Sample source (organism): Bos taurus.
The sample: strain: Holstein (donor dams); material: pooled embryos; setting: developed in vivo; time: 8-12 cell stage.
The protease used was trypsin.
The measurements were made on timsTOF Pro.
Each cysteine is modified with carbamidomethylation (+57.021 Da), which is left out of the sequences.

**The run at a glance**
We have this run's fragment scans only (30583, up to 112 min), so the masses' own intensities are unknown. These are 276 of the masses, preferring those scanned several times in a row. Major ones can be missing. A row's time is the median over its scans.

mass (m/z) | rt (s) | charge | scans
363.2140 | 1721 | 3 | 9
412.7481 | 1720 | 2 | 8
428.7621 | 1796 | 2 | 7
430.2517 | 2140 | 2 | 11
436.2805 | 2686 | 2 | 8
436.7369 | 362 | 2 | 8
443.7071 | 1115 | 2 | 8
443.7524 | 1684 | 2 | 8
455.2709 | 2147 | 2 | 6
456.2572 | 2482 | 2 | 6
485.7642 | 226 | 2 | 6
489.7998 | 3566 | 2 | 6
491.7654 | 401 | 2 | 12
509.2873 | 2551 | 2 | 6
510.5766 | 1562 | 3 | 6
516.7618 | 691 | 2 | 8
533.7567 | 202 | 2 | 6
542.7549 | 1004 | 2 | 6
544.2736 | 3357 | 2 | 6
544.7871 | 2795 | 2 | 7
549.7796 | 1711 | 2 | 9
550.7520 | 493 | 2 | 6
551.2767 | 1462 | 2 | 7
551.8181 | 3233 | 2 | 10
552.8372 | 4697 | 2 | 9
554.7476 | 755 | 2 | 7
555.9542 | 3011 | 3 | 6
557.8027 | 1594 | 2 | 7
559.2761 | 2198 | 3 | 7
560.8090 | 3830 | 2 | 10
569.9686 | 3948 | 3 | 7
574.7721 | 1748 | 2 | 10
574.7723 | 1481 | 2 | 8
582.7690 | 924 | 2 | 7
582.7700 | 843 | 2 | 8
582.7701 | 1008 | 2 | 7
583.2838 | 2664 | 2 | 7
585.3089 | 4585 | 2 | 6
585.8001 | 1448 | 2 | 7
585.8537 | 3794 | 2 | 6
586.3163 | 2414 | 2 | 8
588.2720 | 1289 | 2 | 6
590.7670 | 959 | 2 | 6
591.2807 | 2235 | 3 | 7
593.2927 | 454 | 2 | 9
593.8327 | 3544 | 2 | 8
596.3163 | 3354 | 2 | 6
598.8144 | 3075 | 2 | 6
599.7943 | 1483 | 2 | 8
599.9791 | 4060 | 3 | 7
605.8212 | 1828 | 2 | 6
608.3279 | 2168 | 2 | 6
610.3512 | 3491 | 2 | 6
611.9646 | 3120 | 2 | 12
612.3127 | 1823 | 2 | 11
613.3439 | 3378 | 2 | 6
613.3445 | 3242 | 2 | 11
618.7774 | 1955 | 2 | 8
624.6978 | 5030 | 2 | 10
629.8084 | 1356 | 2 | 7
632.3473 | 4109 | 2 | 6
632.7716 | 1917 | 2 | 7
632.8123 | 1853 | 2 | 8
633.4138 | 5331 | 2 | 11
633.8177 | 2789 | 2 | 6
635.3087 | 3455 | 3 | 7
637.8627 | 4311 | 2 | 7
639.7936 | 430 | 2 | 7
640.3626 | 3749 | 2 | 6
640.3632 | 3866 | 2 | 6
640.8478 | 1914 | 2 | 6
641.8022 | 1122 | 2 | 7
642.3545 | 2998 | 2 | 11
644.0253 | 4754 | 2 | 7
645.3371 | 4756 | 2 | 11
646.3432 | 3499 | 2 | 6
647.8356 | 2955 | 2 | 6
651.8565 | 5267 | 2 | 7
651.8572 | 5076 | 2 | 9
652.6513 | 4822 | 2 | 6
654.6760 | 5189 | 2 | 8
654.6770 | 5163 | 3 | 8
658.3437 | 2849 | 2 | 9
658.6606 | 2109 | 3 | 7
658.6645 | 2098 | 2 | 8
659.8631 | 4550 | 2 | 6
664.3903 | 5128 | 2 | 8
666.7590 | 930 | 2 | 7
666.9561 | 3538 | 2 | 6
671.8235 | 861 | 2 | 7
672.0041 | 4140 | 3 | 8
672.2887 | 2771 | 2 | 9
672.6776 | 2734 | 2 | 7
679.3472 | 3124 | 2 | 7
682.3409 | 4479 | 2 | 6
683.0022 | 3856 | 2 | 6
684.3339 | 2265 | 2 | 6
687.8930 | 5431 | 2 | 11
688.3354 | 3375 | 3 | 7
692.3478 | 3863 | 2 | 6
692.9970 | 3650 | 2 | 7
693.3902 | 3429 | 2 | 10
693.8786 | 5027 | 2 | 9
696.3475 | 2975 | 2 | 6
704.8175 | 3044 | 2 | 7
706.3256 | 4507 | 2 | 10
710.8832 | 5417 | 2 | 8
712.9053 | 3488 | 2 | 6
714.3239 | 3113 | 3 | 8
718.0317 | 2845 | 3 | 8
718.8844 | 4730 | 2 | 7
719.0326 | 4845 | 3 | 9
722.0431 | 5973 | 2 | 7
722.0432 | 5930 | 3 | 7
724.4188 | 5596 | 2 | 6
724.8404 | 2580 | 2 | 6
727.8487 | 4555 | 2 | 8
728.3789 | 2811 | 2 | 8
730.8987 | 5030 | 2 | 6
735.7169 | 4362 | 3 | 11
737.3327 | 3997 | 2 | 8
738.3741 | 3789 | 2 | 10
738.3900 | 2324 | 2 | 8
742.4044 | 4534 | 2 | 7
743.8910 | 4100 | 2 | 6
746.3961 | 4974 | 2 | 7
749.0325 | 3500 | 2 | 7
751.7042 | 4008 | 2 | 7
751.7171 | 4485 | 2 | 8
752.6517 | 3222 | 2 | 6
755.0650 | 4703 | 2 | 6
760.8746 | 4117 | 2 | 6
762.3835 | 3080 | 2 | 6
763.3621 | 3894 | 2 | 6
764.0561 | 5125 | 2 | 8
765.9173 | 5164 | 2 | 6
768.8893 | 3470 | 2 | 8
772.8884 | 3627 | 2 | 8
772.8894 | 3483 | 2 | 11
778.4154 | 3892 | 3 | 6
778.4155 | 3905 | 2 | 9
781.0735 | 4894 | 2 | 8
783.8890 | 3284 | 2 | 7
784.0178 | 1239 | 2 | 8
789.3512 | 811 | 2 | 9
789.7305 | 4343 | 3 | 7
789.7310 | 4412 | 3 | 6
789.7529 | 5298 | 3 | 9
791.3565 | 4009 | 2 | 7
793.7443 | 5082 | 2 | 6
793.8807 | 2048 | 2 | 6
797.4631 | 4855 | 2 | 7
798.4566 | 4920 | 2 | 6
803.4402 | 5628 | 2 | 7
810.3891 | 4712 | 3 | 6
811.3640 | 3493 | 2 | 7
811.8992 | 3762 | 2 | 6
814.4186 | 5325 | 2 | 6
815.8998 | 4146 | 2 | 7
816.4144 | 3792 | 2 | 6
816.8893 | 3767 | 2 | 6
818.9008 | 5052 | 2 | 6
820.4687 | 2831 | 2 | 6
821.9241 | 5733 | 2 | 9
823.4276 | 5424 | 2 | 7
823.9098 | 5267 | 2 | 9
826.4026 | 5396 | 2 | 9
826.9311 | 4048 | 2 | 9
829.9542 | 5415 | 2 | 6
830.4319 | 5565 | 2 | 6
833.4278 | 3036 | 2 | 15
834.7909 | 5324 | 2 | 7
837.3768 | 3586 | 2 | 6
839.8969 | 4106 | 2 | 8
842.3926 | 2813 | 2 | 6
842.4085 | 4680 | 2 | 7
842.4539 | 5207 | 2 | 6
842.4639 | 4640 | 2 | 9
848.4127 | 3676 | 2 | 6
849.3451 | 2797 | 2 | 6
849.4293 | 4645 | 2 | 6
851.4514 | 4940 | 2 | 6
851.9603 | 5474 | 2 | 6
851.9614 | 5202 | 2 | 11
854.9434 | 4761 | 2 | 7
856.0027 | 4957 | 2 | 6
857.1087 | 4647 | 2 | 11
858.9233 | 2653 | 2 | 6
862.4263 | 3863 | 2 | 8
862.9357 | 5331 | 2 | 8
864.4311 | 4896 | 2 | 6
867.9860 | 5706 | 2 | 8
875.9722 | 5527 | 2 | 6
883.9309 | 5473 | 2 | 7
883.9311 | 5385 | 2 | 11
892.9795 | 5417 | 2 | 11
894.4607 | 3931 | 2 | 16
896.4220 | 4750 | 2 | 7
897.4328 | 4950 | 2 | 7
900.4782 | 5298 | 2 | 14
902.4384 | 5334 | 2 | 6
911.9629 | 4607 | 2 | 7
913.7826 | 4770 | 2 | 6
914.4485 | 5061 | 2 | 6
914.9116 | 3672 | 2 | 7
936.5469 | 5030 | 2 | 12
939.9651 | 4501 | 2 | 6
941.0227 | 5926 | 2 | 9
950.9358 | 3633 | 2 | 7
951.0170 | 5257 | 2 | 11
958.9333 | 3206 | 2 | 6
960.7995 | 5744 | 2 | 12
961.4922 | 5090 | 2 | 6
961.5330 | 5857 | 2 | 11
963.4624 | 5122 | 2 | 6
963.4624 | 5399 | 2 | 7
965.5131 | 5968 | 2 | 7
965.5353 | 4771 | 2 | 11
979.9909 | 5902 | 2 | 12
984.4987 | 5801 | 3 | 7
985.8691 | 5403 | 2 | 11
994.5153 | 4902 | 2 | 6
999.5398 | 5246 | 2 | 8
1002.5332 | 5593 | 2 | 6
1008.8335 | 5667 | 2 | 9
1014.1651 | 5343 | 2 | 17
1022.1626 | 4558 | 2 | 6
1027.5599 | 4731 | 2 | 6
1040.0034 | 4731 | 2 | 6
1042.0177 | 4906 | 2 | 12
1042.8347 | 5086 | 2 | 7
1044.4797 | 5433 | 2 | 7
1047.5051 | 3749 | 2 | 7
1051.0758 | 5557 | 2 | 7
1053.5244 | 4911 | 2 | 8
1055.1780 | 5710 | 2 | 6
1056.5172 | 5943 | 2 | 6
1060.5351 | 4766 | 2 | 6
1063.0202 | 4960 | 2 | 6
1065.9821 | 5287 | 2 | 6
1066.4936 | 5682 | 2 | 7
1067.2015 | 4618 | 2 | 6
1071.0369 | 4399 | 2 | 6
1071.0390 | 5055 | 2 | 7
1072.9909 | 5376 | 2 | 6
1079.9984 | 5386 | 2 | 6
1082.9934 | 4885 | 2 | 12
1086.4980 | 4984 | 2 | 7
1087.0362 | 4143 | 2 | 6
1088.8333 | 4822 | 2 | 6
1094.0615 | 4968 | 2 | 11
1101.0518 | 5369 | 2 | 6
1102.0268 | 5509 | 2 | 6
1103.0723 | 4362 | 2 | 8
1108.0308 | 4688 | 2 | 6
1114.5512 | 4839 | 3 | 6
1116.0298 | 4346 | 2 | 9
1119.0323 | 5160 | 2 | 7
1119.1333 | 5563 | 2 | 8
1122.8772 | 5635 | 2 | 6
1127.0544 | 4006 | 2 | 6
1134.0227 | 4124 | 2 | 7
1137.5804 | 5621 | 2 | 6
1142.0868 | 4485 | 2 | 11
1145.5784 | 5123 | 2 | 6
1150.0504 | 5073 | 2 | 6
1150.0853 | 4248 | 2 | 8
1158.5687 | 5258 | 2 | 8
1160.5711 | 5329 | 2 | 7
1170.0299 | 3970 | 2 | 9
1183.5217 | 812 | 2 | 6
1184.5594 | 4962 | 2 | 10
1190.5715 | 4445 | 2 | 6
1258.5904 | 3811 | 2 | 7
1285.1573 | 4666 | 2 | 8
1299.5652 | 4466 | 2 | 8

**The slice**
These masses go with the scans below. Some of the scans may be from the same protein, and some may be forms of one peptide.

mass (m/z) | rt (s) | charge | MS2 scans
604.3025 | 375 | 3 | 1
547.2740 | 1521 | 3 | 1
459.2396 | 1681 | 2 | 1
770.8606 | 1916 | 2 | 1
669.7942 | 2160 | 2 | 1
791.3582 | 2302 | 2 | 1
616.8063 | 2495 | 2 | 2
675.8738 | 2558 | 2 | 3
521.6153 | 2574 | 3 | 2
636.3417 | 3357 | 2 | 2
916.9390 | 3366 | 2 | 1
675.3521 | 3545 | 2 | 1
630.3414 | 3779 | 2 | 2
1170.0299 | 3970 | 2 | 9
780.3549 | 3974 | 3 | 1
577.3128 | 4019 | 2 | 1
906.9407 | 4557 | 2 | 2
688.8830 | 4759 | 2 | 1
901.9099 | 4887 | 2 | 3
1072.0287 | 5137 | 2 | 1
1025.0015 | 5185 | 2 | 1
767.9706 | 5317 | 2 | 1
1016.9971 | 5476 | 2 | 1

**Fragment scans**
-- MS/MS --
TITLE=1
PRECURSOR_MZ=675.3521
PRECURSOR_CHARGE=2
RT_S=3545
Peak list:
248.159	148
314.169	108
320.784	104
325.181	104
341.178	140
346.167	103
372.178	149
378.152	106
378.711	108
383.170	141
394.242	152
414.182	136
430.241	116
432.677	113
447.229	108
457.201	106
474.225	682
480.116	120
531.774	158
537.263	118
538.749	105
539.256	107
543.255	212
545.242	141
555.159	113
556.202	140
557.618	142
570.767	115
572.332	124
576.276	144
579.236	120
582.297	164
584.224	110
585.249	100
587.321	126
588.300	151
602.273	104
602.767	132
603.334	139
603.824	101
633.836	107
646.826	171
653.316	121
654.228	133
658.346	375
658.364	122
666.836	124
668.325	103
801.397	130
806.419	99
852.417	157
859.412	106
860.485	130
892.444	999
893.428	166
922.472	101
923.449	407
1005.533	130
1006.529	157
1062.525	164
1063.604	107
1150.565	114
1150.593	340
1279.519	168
Proposed sequence: VTSGISFAIPSDR
Match confidence: 0.99
Other possibilities: none found
Fragment annotation: 474.225 y4; 587.321 y5; 658.346 y6; 892.444 y8; 1005.533 y9; 531.774 y10++; 457.201 y4-NH3; 666.836 precursor-NH3++; 1006.529 y9 13C

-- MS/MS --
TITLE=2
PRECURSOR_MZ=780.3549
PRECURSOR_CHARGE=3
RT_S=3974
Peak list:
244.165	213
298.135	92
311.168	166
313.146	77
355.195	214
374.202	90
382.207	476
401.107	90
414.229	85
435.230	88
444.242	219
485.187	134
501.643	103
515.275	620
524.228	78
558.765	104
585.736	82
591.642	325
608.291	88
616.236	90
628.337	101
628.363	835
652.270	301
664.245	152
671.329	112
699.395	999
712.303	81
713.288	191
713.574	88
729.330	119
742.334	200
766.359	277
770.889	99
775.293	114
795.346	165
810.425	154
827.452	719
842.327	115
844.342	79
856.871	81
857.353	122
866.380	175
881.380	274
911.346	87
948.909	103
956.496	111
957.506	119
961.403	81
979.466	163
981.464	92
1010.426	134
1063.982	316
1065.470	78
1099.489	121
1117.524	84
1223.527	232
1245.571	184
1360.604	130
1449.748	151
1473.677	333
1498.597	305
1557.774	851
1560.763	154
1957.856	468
Proposed sequence: AAAPAPEEELDECEQALAAEPK
Match confidence: 0.99
Other possibilities: none found
Fragment annotation: 244.165 y2; 444.242 y4; 515.275 y5; 628.363 y6; 699.395 y7; 827.452 y8; 414.229 y8++; 956.496 y9; 558.765 y10++; 1245.571 y11; 1360.604 y12; 1473.677 y13; 1957.856 y17; 311.168 b4; 382.207 b5; 608.291 b7; 866.380 b9; 979.466 b10; 1223.527 b12; 355.195 y3-H2O; 810.425 y8-NH3; 1099.489 y10-NH3; 298.135 internal-APE; 485.187 internal-PEEE; 524.228 internal-PAPEE; 713.288 internal-PEEELD; 957.506 y9 13C

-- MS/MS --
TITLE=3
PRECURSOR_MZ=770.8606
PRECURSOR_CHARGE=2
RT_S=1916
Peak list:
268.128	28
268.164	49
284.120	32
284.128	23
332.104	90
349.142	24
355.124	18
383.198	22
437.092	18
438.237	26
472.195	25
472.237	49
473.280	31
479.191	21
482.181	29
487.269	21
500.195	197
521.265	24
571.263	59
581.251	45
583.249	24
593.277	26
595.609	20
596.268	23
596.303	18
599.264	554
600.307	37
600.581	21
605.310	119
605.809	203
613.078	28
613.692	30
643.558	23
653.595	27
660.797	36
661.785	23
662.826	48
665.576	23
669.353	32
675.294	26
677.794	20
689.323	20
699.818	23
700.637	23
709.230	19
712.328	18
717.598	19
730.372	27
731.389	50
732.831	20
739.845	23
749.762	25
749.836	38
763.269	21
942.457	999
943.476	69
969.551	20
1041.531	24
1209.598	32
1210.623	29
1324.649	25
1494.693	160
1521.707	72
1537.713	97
Proposed sequence: SEDPAVPDQEGLQR
Match confidence: 0.90
Other possibilities: none found
Fragment annotation: 473.280 y4; 730.372 y6; 942.457 y8; 1041.531 y9; 521.265 y9++; 1209.598 y11; 605.310 y11++; 1324.649 y12; 662.826 y12++; 332.104 b3; 500.195 b5; 599.264 b6; 596.303 y11-H2O++; 482.181 b5-H2O; 581.251 b6-H2O; 268.164 internal-PAV; 284.120 internal-DPA

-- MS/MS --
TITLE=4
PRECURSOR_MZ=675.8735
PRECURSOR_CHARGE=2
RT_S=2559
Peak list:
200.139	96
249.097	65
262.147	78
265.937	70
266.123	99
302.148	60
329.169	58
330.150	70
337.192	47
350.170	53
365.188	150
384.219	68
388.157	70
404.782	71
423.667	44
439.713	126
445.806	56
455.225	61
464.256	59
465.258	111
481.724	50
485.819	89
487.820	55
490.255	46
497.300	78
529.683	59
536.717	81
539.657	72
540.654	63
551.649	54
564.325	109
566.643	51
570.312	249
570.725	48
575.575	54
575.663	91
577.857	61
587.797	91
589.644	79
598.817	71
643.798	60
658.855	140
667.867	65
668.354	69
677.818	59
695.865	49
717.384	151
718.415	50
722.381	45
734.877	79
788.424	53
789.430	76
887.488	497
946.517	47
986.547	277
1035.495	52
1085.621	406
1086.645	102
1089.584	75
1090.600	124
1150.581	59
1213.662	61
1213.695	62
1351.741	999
Proposed sequence: HQVVVANILDSR
Match confidence: 0.99
Other possibilities: none found
Fragment annotation: 262.147 y2; 490.255 y4; 717.384 y6; 788.424 y7; 887.488 y8; 986.547 y9; 1085.621 y10; 1213.695 y11; 266.123 b2; 365.188 b3; 464.256 b4; 1089.584 b10; 598.817 y11-NH3++; 249.097 b2-NH3; 337.192 a3; 384.219 internal-VVAN

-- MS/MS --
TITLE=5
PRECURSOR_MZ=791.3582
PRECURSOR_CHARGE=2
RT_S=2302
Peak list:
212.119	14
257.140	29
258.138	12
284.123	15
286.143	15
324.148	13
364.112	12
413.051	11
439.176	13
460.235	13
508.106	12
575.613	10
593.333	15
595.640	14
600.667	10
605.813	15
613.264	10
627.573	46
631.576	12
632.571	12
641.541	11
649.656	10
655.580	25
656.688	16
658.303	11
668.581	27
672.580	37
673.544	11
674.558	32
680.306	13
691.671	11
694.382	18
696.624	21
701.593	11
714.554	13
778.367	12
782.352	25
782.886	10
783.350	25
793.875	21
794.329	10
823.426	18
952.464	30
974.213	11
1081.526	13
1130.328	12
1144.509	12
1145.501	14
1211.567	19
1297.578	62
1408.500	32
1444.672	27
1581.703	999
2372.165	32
Proposed sequence: HFSEEEETVTAFR
Match confidence: 0.90
Other possibilities: none found
Fragment annotation: 593.333 y5; 694.382 y6; 823.426 y7; 952.464 y8; 1297.578 y11; 257.140 a2; 782.352 precursor-H2O++; 1581.703 precursor

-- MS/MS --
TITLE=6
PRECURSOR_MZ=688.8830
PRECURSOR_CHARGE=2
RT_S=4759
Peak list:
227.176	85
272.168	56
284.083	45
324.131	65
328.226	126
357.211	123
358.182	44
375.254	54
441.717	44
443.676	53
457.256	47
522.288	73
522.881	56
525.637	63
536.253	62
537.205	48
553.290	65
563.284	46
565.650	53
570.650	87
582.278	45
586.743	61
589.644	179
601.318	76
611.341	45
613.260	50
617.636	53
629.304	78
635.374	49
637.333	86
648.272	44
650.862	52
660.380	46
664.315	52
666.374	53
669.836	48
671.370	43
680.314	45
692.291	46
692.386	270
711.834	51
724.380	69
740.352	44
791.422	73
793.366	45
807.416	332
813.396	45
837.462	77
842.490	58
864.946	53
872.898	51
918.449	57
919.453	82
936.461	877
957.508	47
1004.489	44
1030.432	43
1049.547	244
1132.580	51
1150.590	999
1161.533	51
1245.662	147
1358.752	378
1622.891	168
Proposed sequence: LITLEWFEAVR
Match confidence: 0.15
Other possibilities: LITELWFEAVR (0.10)
Fragment annotation, taking the likeliest candidate: 807.416 y6; 936.461 y7; 1049.547 y8; 1150.590 y9; 227.176 b2; 328.226 b3; 918.449 y7-H2O; 1132.580 y9-H2O; 1245.662 y10-H2O

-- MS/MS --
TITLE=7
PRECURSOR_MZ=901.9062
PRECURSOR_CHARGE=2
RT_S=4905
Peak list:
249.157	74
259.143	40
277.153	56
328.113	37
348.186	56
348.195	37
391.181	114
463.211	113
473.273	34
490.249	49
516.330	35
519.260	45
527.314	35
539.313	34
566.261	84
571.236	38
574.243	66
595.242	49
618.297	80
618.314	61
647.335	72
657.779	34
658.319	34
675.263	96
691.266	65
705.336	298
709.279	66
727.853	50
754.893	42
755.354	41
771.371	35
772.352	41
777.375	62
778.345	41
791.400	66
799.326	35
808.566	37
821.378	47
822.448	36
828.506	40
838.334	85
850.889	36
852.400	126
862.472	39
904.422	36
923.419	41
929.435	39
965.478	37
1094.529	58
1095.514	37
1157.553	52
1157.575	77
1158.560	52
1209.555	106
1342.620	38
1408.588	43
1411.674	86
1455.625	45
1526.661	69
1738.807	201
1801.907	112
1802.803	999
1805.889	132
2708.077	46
Proposed sequence: YLADMDELFSQVDEK
Match confidence: 0.99
Other possibilities: none found
Fragment annotation: 391.181 y3; 490.249 y4; 618.314 y5; 705.336 y6; 852.400 y7; 965.478 y8; 1094.529 y9; 1209.555 y10; 1455.625 y12; 1526.661 y13; 277.153 b2; 348.195 b3; 463.211 b4; 709.279 b6; 838.334 b7; 259.143 b2-H2O; 691.266 b6-H2O; 249.157 a2; 1802.803 precursor

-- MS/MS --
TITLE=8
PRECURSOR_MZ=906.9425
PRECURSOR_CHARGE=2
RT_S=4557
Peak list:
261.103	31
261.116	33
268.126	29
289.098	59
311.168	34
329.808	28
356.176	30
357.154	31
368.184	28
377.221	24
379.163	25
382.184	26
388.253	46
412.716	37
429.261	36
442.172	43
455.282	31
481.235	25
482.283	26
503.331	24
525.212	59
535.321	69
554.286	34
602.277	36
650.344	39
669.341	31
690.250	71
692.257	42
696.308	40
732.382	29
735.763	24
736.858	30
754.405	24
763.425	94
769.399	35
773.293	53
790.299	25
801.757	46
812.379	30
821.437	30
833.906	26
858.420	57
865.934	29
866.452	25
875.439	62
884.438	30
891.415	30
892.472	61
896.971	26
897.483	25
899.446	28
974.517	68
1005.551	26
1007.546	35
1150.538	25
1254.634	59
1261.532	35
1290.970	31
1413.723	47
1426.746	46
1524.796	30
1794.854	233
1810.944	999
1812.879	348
Proposed sequence: QCIGTM[Oxidation]TIEIDFLQK
Match confidence: 0.99
Other possibilities: none found
Fragment annotation: 388.253 y3; 535.321 y4; 650.344 y5; 763.425 y6; 892.472 y7; 1005.551 y8; 1524.796 y13; 289.098 b2; 875.439 y7-NH3; 669.341 y11-NH3++; 833.906 y14-H2O++; 442.172 b4-NH3; 690.250 b6-NH3; 1261.532 b11-NH3; 261.103 a2; 1812.879 precursor

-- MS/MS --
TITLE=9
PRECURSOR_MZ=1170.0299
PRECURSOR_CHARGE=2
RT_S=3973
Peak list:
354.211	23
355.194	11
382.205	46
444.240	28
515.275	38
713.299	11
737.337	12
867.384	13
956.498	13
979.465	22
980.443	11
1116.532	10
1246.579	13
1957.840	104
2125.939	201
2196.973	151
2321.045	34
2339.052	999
Same neutral mass as scan 2, in a different charge state and at about the same time. The peaks in common include that scan's b5, b10, y4, y5, y9 and y17.
Proposed sequence: AAAPAPEEELDECEQALAAEPK
Match confidence: 0.90
Other possibilities: none found
Fragment annotation: 444.240 y4; 515.275 y5; 956.498 y9; 1116.532 y10; 1957.840 y17; 2125.939 y19; 2196.973 y20; 382.205 b5; 737.337 b8; 979.465 b10; 355.194 y3-H2O; 354.211 a5; 2339.052 precursor

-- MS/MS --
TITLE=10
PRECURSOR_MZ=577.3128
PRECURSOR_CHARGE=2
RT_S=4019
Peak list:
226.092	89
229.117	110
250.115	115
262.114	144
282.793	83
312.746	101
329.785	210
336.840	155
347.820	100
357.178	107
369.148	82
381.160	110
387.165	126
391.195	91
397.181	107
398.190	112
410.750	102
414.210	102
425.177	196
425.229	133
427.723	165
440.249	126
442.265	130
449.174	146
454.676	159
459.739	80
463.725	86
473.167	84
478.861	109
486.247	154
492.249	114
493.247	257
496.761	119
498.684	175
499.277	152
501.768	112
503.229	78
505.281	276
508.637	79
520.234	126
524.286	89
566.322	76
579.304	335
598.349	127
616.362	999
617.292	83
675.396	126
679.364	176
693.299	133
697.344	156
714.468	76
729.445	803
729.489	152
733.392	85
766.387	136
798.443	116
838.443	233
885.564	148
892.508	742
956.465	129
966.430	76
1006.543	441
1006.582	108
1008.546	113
Proposed sequence: FNYLLDQLK
Match confidence: 0.99
Other possibilities: none found
Fragment annotation: 616.362 y5; 729.445 y6; 892.508 y7; 1006.543 y8; 262.114 b2; 425.177 b3; 766.387 b6; 486.247 y4-NH3; 598.349 y5-H2O; 397.181 a3; 391.195 internal-NYL

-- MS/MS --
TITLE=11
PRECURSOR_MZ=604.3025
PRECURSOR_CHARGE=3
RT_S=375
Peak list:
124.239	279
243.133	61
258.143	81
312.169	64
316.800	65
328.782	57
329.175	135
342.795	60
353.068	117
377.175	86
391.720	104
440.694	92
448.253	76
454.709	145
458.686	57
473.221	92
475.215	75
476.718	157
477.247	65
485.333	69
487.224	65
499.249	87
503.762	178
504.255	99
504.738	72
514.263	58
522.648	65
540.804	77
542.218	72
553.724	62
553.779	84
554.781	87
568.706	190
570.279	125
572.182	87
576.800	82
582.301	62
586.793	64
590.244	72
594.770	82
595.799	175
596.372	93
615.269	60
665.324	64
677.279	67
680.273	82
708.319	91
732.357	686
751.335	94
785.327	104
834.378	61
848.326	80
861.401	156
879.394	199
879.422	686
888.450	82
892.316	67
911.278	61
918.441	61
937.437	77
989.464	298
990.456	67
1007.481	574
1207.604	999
Proposed sequence: unassigned

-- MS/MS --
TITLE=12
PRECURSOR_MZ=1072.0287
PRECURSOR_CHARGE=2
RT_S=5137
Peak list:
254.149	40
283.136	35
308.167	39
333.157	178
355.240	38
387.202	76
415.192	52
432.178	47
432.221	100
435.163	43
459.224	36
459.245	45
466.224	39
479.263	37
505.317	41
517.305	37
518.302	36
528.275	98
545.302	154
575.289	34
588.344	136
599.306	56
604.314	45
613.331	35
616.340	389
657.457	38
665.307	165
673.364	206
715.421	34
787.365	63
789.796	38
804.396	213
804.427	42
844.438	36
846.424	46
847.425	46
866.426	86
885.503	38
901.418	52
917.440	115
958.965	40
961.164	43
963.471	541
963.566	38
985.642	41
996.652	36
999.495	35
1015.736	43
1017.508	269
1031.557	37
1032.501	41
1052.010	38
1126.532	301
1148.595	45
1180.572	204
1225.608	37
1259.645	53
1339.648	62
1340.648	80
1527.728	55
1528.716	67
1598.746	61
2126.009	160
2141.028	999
Proposed sequence: GQFVLAGMNVYPSEFENIK
Match confidence: 0.99
Other possibilities: none found
Fragment annotation: 866.426 y7; 963.471 y8; 1126.532 y9; 1225.608 y10; 1339.648 y11; 1527.728 y13; 1598.746 y14; 333.157 b3; 432.221 b4; 545.302 b5; 616.340 b6; 673.364 b7; 804.396 b8; 1017.508 b10; 1180.572 b11; 604.314 y10-H2O++; 847.425 y15-H2O++; 415.192 b4-NH3; 528.275 b5-NH3; 599.306 b6-NH3; 787.365 b8-NH3; 901.418 b9-NH3; 999.495 b10-H2O; 1259.645 b12-H2O; 588.344 a6; 1340.648 y11 13C

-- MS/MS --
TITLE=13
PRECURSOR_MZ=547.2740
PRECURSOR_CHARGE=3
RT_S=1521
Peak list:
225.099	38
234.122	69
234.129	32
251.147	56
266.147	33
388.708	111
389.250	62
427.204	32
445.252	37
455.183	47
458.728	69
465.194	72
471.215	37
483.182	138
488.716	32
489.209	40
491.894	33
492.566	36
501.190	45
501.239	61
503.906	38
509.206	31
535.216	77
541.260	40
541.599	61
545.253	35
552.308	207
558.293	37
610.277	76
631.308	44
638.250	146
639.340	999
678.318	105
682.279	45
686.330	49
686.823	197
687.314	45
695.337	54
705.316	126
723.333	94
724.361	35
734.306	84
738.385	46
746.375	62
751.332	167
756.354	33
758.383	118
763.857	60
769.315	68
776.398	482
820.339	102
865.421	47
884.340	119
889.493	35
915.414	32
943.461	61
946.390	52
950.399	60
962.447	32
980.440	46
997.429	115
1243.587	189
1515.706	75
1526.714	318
Proposed sequence: IHQENELHSYLTR
Match confidence: 0.99
Other possibilities: none found
Fragment annotation: 389.250 y3; 552.308 y4; 639.340 y5; 776.398 y6; 388.708 y6++; 889.493 y7; 445.252 y7++; 631.308 y10++; 695.337 y11++; 1526.714 y12; 763.857 y12++; 251.147 b2; 751.332 b6; 501.239 b8++; 758.383 y6-H2O; 1243.587 y10-H2O; 686.330 y11-H2O++; 686.823 y11-NH3++; 734.306 b6-NH3; 723.333 a6; 541.260 precursor-H2O+++; 541.599 precursor-NH3+++; 501.190 internal-QENE; 509.206 internal-HQEN

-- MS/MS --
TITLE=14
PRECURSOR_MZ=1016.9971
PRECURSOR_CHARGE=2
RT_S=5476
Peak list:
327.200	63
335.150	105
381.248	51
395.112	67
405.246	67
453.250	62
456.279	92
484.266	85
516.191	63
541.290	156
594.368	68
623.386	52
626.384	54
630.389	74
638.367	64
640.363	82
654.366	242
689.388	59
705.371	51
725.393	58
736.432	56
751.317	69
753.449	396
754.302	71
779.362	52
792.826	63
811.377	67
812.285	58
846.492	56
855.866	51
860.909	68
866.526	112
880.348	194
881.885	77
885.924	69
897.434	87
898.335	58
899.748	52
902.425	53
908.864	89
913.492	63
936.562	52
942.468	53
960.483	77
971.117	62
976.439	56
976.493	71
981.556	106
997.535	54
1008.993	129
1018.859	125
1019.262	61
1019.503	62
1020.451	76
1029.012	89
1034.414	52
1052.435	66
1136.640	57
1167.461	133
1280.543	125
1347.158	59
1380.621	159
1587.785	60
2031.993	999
Proposed sequence: GLAELGLVLDTAEMEGVCR
Match confidence: 0.90
Other possibilities: none found
Fragment annotation: 335.150 y2; 751.317 y6; 880.348 y7; 1052.435 y9; 1167.461 y10; 1280.543 y11; 484.266 b5; 541.290 b6; 654.366 b7; 753.449 b8; 866.526 b9; 981.556 b10; 1034.414 y9-H2O; 456.279 a5; 626.384 a7

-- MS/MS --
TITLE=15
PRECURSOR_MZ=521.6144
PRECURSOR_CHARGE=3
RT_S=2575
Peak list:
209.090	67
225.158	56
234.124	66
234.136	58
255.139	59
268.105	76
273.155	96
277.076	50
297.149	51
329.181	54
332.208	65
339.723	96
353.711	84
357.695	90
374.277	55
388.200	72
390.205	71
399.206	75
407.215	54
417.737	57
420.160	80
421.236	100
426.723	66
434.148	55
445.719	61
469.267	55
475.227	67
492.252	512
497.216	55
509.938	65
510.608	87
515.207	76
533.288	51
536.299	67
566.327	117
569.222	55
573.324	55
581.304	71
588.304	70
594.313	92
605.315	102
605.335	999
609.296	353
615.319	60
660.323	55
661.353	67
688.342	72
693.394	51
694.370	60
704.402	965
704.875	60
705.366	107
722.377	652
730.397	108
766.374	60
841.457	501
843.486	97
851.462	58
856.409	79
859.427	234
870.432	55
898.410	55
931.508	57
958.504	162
Proposed sequence: HQTLELHVLYGPR
Match confidence: 0.90
Other possibilities: none found
Fragment annotation: 492.252 y4; 605.335 y5; 704.402 y6; 841.457 y7; 421.236 y7++; 609.296 b5; 722.377 b6; 859.427 b7; 958.504 b8; 536.299 b9++; 255.139 y2-NH3; 475.227 y4-NH3; 588.304 y5-NH3; 469.267 y8-NH3++; 533.288 y9-H2O++; 704.875 y12-NH3++

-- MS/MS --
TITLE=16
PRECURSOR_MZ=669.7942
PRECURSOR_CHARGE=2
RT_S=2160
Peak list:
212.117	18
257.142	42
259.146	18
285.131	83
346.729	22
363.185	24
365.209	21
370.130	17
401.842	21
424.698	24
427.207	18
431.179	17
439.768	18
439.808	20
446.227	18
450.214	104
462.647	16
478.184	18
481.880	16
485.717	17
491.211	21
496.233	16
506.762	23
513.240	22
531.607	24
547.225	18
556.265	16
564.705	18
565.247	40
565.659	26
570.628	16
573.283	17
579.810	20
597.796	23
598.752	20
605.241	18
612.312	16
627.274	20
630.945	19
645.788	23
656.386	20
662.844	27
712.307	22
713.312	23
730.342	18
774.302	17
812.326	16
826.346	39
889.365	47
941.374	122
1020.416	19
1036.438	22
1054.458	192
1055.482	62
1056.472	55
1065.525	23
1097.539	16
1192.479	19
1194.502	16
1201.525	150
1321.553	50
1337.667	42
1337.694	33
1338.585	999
Proposed sequence: HFLDNFDSSEK
Match confidence: 0.99
Other possibilities: none found
Fragment annotation: 363.185 y3; 450.214 y4; 712.307 y6; 826.346 y7; 941.374 y8; 1054.458 y9; 1201.525 y10; 285.131 b2; 513.240 b4; 1192.479 b10; 547.225 y5-H2O; 1036.438 y9-H2O; 1338.585 precursor

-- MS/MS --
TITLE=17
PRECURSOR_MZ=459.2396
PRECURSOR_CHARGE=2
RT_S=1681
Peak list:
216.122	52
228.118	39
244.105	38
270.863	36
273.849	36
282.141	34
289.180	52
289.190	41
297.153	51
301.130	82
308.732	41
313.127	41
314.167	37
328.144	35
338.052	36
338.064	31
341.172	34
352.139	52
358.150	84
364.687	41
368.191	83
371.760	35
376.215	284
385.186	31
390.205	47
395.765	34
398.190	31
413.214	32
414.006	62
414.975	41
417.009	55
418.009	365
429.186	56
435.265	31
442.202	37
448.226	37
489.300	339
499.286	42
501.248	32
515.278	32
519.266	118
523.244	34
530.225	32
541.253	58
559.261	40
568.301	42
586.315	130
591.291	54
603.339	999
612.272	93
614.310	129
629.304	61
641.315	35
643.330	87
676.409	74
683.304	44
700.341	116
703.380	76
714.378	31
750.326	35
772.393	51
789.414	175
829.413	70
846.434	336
Proposed sequence: AGWNLSAAK
Match confidence: 0.99
Other possibilities: none found
Fragment annotation: 289.190 y3; 376.215 y4; 489.300 y5; 603.339 y6; 789.414 y7; 846.434 y8; 429.186 b4; 629.304 b6; 700.341 b7; 586.315 y6-NH3; 772.393 y7-NH3; 829.413 y8-NH3; 612.272 b6-NH3; 683.304 b7-NH3; 244.105 internal-GW; 301.130 internal-WN; 358.150 internal-GWN

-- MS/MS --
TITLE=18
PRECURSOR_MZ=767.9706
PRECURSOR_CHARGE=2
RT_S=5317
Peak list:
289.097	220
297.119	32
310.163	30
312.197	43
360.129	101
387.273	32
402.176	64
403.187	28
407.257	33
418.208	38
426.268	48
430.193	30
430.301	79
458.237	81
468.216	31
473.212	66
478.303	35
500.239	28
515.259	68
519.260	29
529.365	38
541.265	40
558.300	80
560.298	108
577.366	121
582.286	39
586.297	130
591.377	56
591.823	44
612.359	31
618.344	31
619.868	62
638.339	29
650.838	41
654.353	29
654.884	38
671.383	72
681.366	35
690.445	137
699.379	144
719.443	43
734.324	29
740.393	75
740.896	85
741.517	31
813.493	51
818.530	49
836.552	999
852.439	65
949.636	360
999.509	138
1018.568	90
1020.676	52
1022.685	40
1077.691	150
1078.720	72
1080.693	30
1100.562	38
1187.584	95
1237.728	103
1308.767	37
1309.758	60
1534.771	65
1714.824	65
Proposed sequence: LIACGALPPLVAVLK
Match confidence: 0.99
Other possibilities: none found
Fragment annotation: 430.301 y4; 529.365 y5; 836.552 y8; 949.636 y9; 1020.676 y10; 1077.691 y11; 1237.728 y12; 1308.767 y13; 654.884 y13++; 458.237 b4; 515.259 b5; 586.297 b6; 699.379 b7; 681.366 b7-H2O; 558.300 a6; 671.383 a7; 289.097 internal-ACG; 360.129 internal-ACGA; 402.176 internal-IACG; 577.366 internal-PPLVAV
Another precursor seems to contribute: FSISTFSFVDSVAK/2 at m/z 767.89, with 618.344 y6; 852.439 y8; 999.509 y9; 1187.584 y11

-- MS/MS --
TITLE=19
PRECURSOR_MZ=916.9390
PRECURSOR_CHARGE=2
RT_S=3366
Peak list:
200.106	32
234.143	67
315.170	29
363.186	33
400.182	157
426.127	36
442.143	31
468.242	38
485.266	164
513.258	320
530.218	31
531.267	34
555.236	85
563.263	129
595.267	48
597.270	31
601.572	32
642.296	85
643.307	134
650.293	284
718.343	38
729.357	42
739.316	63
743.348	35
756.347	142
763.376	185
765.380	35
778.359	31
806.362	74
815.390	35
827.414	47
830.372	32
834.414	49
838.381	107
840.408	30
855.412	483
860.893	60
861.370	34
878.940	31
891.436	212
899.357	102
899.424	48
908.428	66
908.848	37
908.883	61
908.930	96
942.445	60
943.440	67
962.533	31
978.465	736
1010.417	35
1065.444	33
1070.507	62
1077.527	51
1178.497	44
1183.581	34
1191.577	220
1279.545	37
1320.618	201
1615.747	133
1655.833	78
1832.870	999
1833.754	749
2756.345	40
Proposed sequence: AQAELENVSGALSEAESK
Match confidence: 0.99
Other possibilities: none found
Fragment annotation: 234.143 y2; 363.186 y3; 563.263 y5; 650.293 y6; 763.376 y7; 834.414 y8; 891.436 y9; 978.465 y10; 1077.527 y11; 1191.577 y12; 1320.618 y13; 400.182 b4; 513.258 b5; 642.296 b6; 756.347 b7; 855.412 b8; 942.445 b9; 1070.507 b11; 1183.581 b12; 739.316 b7-NH3; 838.381 b8-NH3; 485.266 a5; 827.414 a8; 908.428 precursor-NH3++; 1832.870 precursor; 908.930 precursor-NH3++ 13C

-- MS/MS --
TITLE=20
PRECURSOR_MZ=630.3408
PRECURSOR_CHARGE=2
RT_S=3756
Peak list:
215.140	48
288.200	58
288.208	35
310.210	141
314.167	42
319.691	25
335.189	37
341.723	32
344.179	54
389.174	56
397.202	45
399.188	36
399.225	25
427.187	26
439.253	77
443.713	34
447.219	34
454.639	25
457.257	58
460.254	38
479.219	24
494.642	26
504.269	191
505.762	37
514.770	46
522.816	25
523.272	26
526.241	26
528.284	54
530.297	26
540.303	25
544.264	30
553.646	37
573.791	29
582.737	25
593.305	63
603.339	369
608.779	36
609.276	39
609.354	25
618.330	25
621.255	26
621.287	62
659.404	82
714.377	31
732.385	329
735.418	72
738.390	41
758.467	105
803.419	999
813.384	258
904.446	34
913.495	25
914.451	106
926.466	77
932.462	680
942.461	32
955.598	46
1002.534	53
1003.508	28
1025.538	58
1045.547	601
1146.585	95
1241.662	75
Proposed sequence: LTLEAEVSELR
Match confidence: 0.99
Other possibilities: none found
Fragment annotation: 288.200 y2; 504.269 y4; 603.339 y5; 732.385 y6; 803.419 y7; 932.462 y8; 1045.547 y9; 523.272 y9++; 1146.585 y10; 573.791 y10++; 215.140 b2; 457.257 b4; 399.225 y3-H2O; 714.377 y6-H2O; 914.451 y8-H2O; 514.770 y9-NH3++; 310.210 b3-H2O; 439.253 b4-H2O; 738.390 b7-H2O; 314.167 internal-LEA; 344.179 internal-TLE

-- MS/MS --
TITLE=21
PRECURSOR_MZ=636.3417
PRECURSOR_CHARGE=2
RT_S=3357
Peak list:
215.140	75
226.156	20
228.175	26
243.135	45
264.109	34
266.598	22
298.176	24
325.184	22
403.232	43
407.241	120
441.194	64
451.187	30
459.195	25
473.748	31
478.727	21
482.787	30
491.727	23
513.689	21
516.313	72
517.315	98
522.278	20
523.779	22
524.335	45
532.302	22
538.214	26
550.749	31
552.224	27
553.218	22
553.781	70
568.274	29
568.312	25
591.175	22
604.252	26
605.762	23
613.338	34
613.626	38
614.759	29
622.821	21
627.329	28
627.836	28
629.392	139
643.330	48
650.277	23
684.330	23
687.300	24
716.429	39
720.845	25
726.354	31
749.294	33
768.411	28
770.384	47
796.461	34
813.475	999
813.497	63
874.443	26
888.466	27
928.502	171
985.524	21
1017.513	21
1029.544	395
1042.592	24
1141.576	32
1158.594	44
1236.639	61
Proposed sequence: LETDPSIIIDR
Match confidence: 0.99
Other possibilities: none found
Fragment annotation: 403.232 y3; 516.313 y4; 629.392 y5; 716.429 y6; 813.475 y7; 407.241 y7++; 928.502 y8; 1029.544 y9; 1158.594 y10; 243.135 b2; 796.461 y7-NH3; 1141.576 y10-NH3; 441.194 b4-H2O; 215.140 a2; 627.329 precursor-H2O++; 627.836 precursor-NH3++; 298.176 internal-PSI

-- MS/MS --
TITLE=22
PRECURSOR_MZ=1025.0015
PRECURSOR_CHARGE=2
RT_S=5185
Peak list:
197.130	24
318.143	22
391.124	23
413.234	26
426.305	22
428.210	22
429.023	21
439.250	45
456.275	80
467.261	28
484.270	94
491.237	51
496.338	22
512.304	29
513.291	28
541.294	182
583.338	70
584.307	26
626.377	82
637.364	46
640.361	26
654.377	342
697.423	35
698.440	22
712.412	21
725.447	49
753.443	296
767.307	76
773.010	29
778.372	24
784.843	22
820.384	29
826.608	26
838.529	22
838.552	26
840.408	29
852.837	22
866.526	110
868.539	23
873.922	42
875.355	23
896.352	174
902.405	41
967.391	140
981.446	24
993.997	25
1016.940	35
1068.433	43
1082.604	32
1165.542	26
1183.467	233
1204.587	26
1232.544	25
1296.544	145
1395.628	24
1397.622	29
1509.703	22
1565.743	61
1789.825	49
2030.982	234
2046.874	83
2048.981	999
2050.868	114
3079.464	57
Relative to scan 14, this peptide measures about 16.01 Da heavier. The peaks in common include scan 14's b5, b6, b7, b8 and b9. Moved by the same mass: that scan's y7 to 896.352, y9 to 1068.433, y10 to 1183.467, y11 to 1296.544.
Proposed sequence: GLAELGLVLDTAEM[Oxidation]EGVCR
Match confidence: 0.99
Other possibilities: none found
Fragment annotation: 491.237 y4; 767.307 y6; 896.352 y7; 967.391 y8; 1068.433 y9; 1183.467 y10; 1296.544 y11; 1395.628 y12; 484.270 b5; 541.294 b6; 654.377 b7; 753.443 b8; 866.526 b9; 1082.604 b11; 1232.544 y11-CH4SO; 1789.825 y16-H2O; 456.275 a5; 725.447 a8; 838.529 a9; 2048.981 precursor; 413.234 internal-ELGL

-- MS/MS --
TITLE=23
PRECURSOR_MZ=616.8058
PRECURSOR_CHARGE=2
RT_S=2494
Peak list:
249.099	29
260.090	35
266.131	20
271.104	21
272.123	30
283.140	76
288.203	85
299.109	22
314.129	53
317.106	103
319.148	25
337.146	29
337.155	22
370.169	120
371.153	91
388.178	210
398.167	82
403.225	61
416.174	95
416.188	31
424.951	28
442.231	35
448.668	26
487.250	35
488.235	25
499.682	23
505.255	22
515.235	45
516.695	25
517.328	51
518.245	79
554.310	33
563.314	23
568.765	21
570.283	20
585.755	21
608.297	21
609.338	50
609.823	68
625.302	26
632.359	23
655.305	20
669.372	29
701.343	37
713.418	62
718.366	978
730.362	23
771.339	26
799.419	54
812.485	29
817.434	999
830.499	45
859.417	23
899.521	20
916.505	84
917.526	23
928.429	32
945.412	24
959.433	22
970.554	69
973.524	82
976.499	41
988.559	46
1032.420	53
Proposed sequence: SGDGVVTVDDLR
Match confidence: 0.99
Other possibilities: none found
Fragment annotation: 288.203 y2; 403.225 y3; 518.245 y4; 718.366 y6; 817.434 y7; 916.505 y8; 973.524 y9; 260.090 b3; 317.106 b4; 416.174 b5; 515.235 b6; 945.412 b10; 701.343 y6-NH3; 799.419 y7-H2O; 398.167 b5-H2O; 388.178 a5; 487.250 a6; 608.297 precursor-NH3++; 272.123 internal-DGV

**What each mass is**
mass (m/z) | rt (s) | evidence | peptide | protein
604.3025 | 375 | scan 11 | unassigned | -
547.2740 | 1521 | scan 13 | IHQENELHSYLTR | STUB1
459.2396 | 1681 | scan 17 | AGWNLSAAK | CD5L
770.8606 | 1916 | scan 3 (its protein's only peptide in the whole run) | SEDPAVPDQEGLQR | SPNS1 (rests on one peptide)
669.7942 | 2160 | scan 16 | HFLDNFDSSEK | CAPS
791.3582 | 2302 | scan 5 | HFSEEEETVTAFR | KPNA7
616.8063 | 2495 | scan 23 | SGDGVVTVDDLR | CAPS
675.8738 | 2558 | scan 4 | HQVVVANILDSR | PPCS
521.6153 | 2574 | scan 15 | HQTLELHVLYGPR | ICAM1
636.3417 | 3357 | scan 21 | LETDPSIIIDR | PPCS
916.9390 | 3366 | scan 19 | AQAELENVSGALSEAESK | MYH14
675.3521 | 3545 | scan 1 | VTSGISFAIPSDR | HTRA2
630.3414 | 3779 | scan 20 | LTLEAEVSELR | MYH14
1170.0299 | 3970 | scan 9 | AAAPAPEEELDECEQALAAEPK | EEF1G
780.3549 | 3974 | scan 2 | AAAPAPEEELDECEQALAAEPK | EEF1G
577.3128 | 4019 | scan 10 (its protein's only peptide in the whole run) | FNYLLDQLK | DNAH5 (rests on one peptide)
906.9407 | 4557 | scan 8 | QCIGTM[Oxidation]TIEIDFLQK | NSF
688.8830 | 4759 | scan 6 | LITLEWFEAVR (only a guess) | -
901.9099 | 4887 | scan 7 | YLADMDELFSQVDEK | STUB1
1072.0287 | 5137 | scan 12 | GQFVLAGMNVYPSEFENIK | PDIA5
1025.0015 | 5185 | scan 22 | GLAELGLVLDTAEM[Oxidation]EGVCR | CAPS
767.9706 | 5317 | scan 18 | LIACGALPPLVAVLK | KPNA7
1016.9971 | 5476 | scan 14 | GLAELGLVLDTAEMEGVCR | CAPS

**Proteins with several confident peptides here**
- Scans 4 and 21: 2 peptides of Phosphopantothenate--cysteine ligase (PPCS, A0A3S5ZP75). These scans cover residues 232-242 and 252-263 of its 311 residues.
- Scans 5 and 18: 2 peptides of Importin subunit alpha-8 (KPNA7, C1JZ66). These scans cover residues 360-374 and 482-494 of its 522 residues.
- Scans 7 and 13: 2 peptides of E3 ubiquitin-protein ligase CHIP (STUB1, E1B7G3). These scans cover residues 444-456 and 496-510 of its 592 residues.
- Scans 14, 16, 22 and 23: 3 peptides of Calcyphosin (CAPS, Q0VCC0). These scans cover residues 49-67, 108-119 and 143-153 of its 189 residues.
- Scans 19 and 20: 2 peptides of Myosin heavy chain 14 (MYH14, A0AAA9S4Q7). These scans cover residues 1339-1349 and 1397-1414 of its 2093 residues.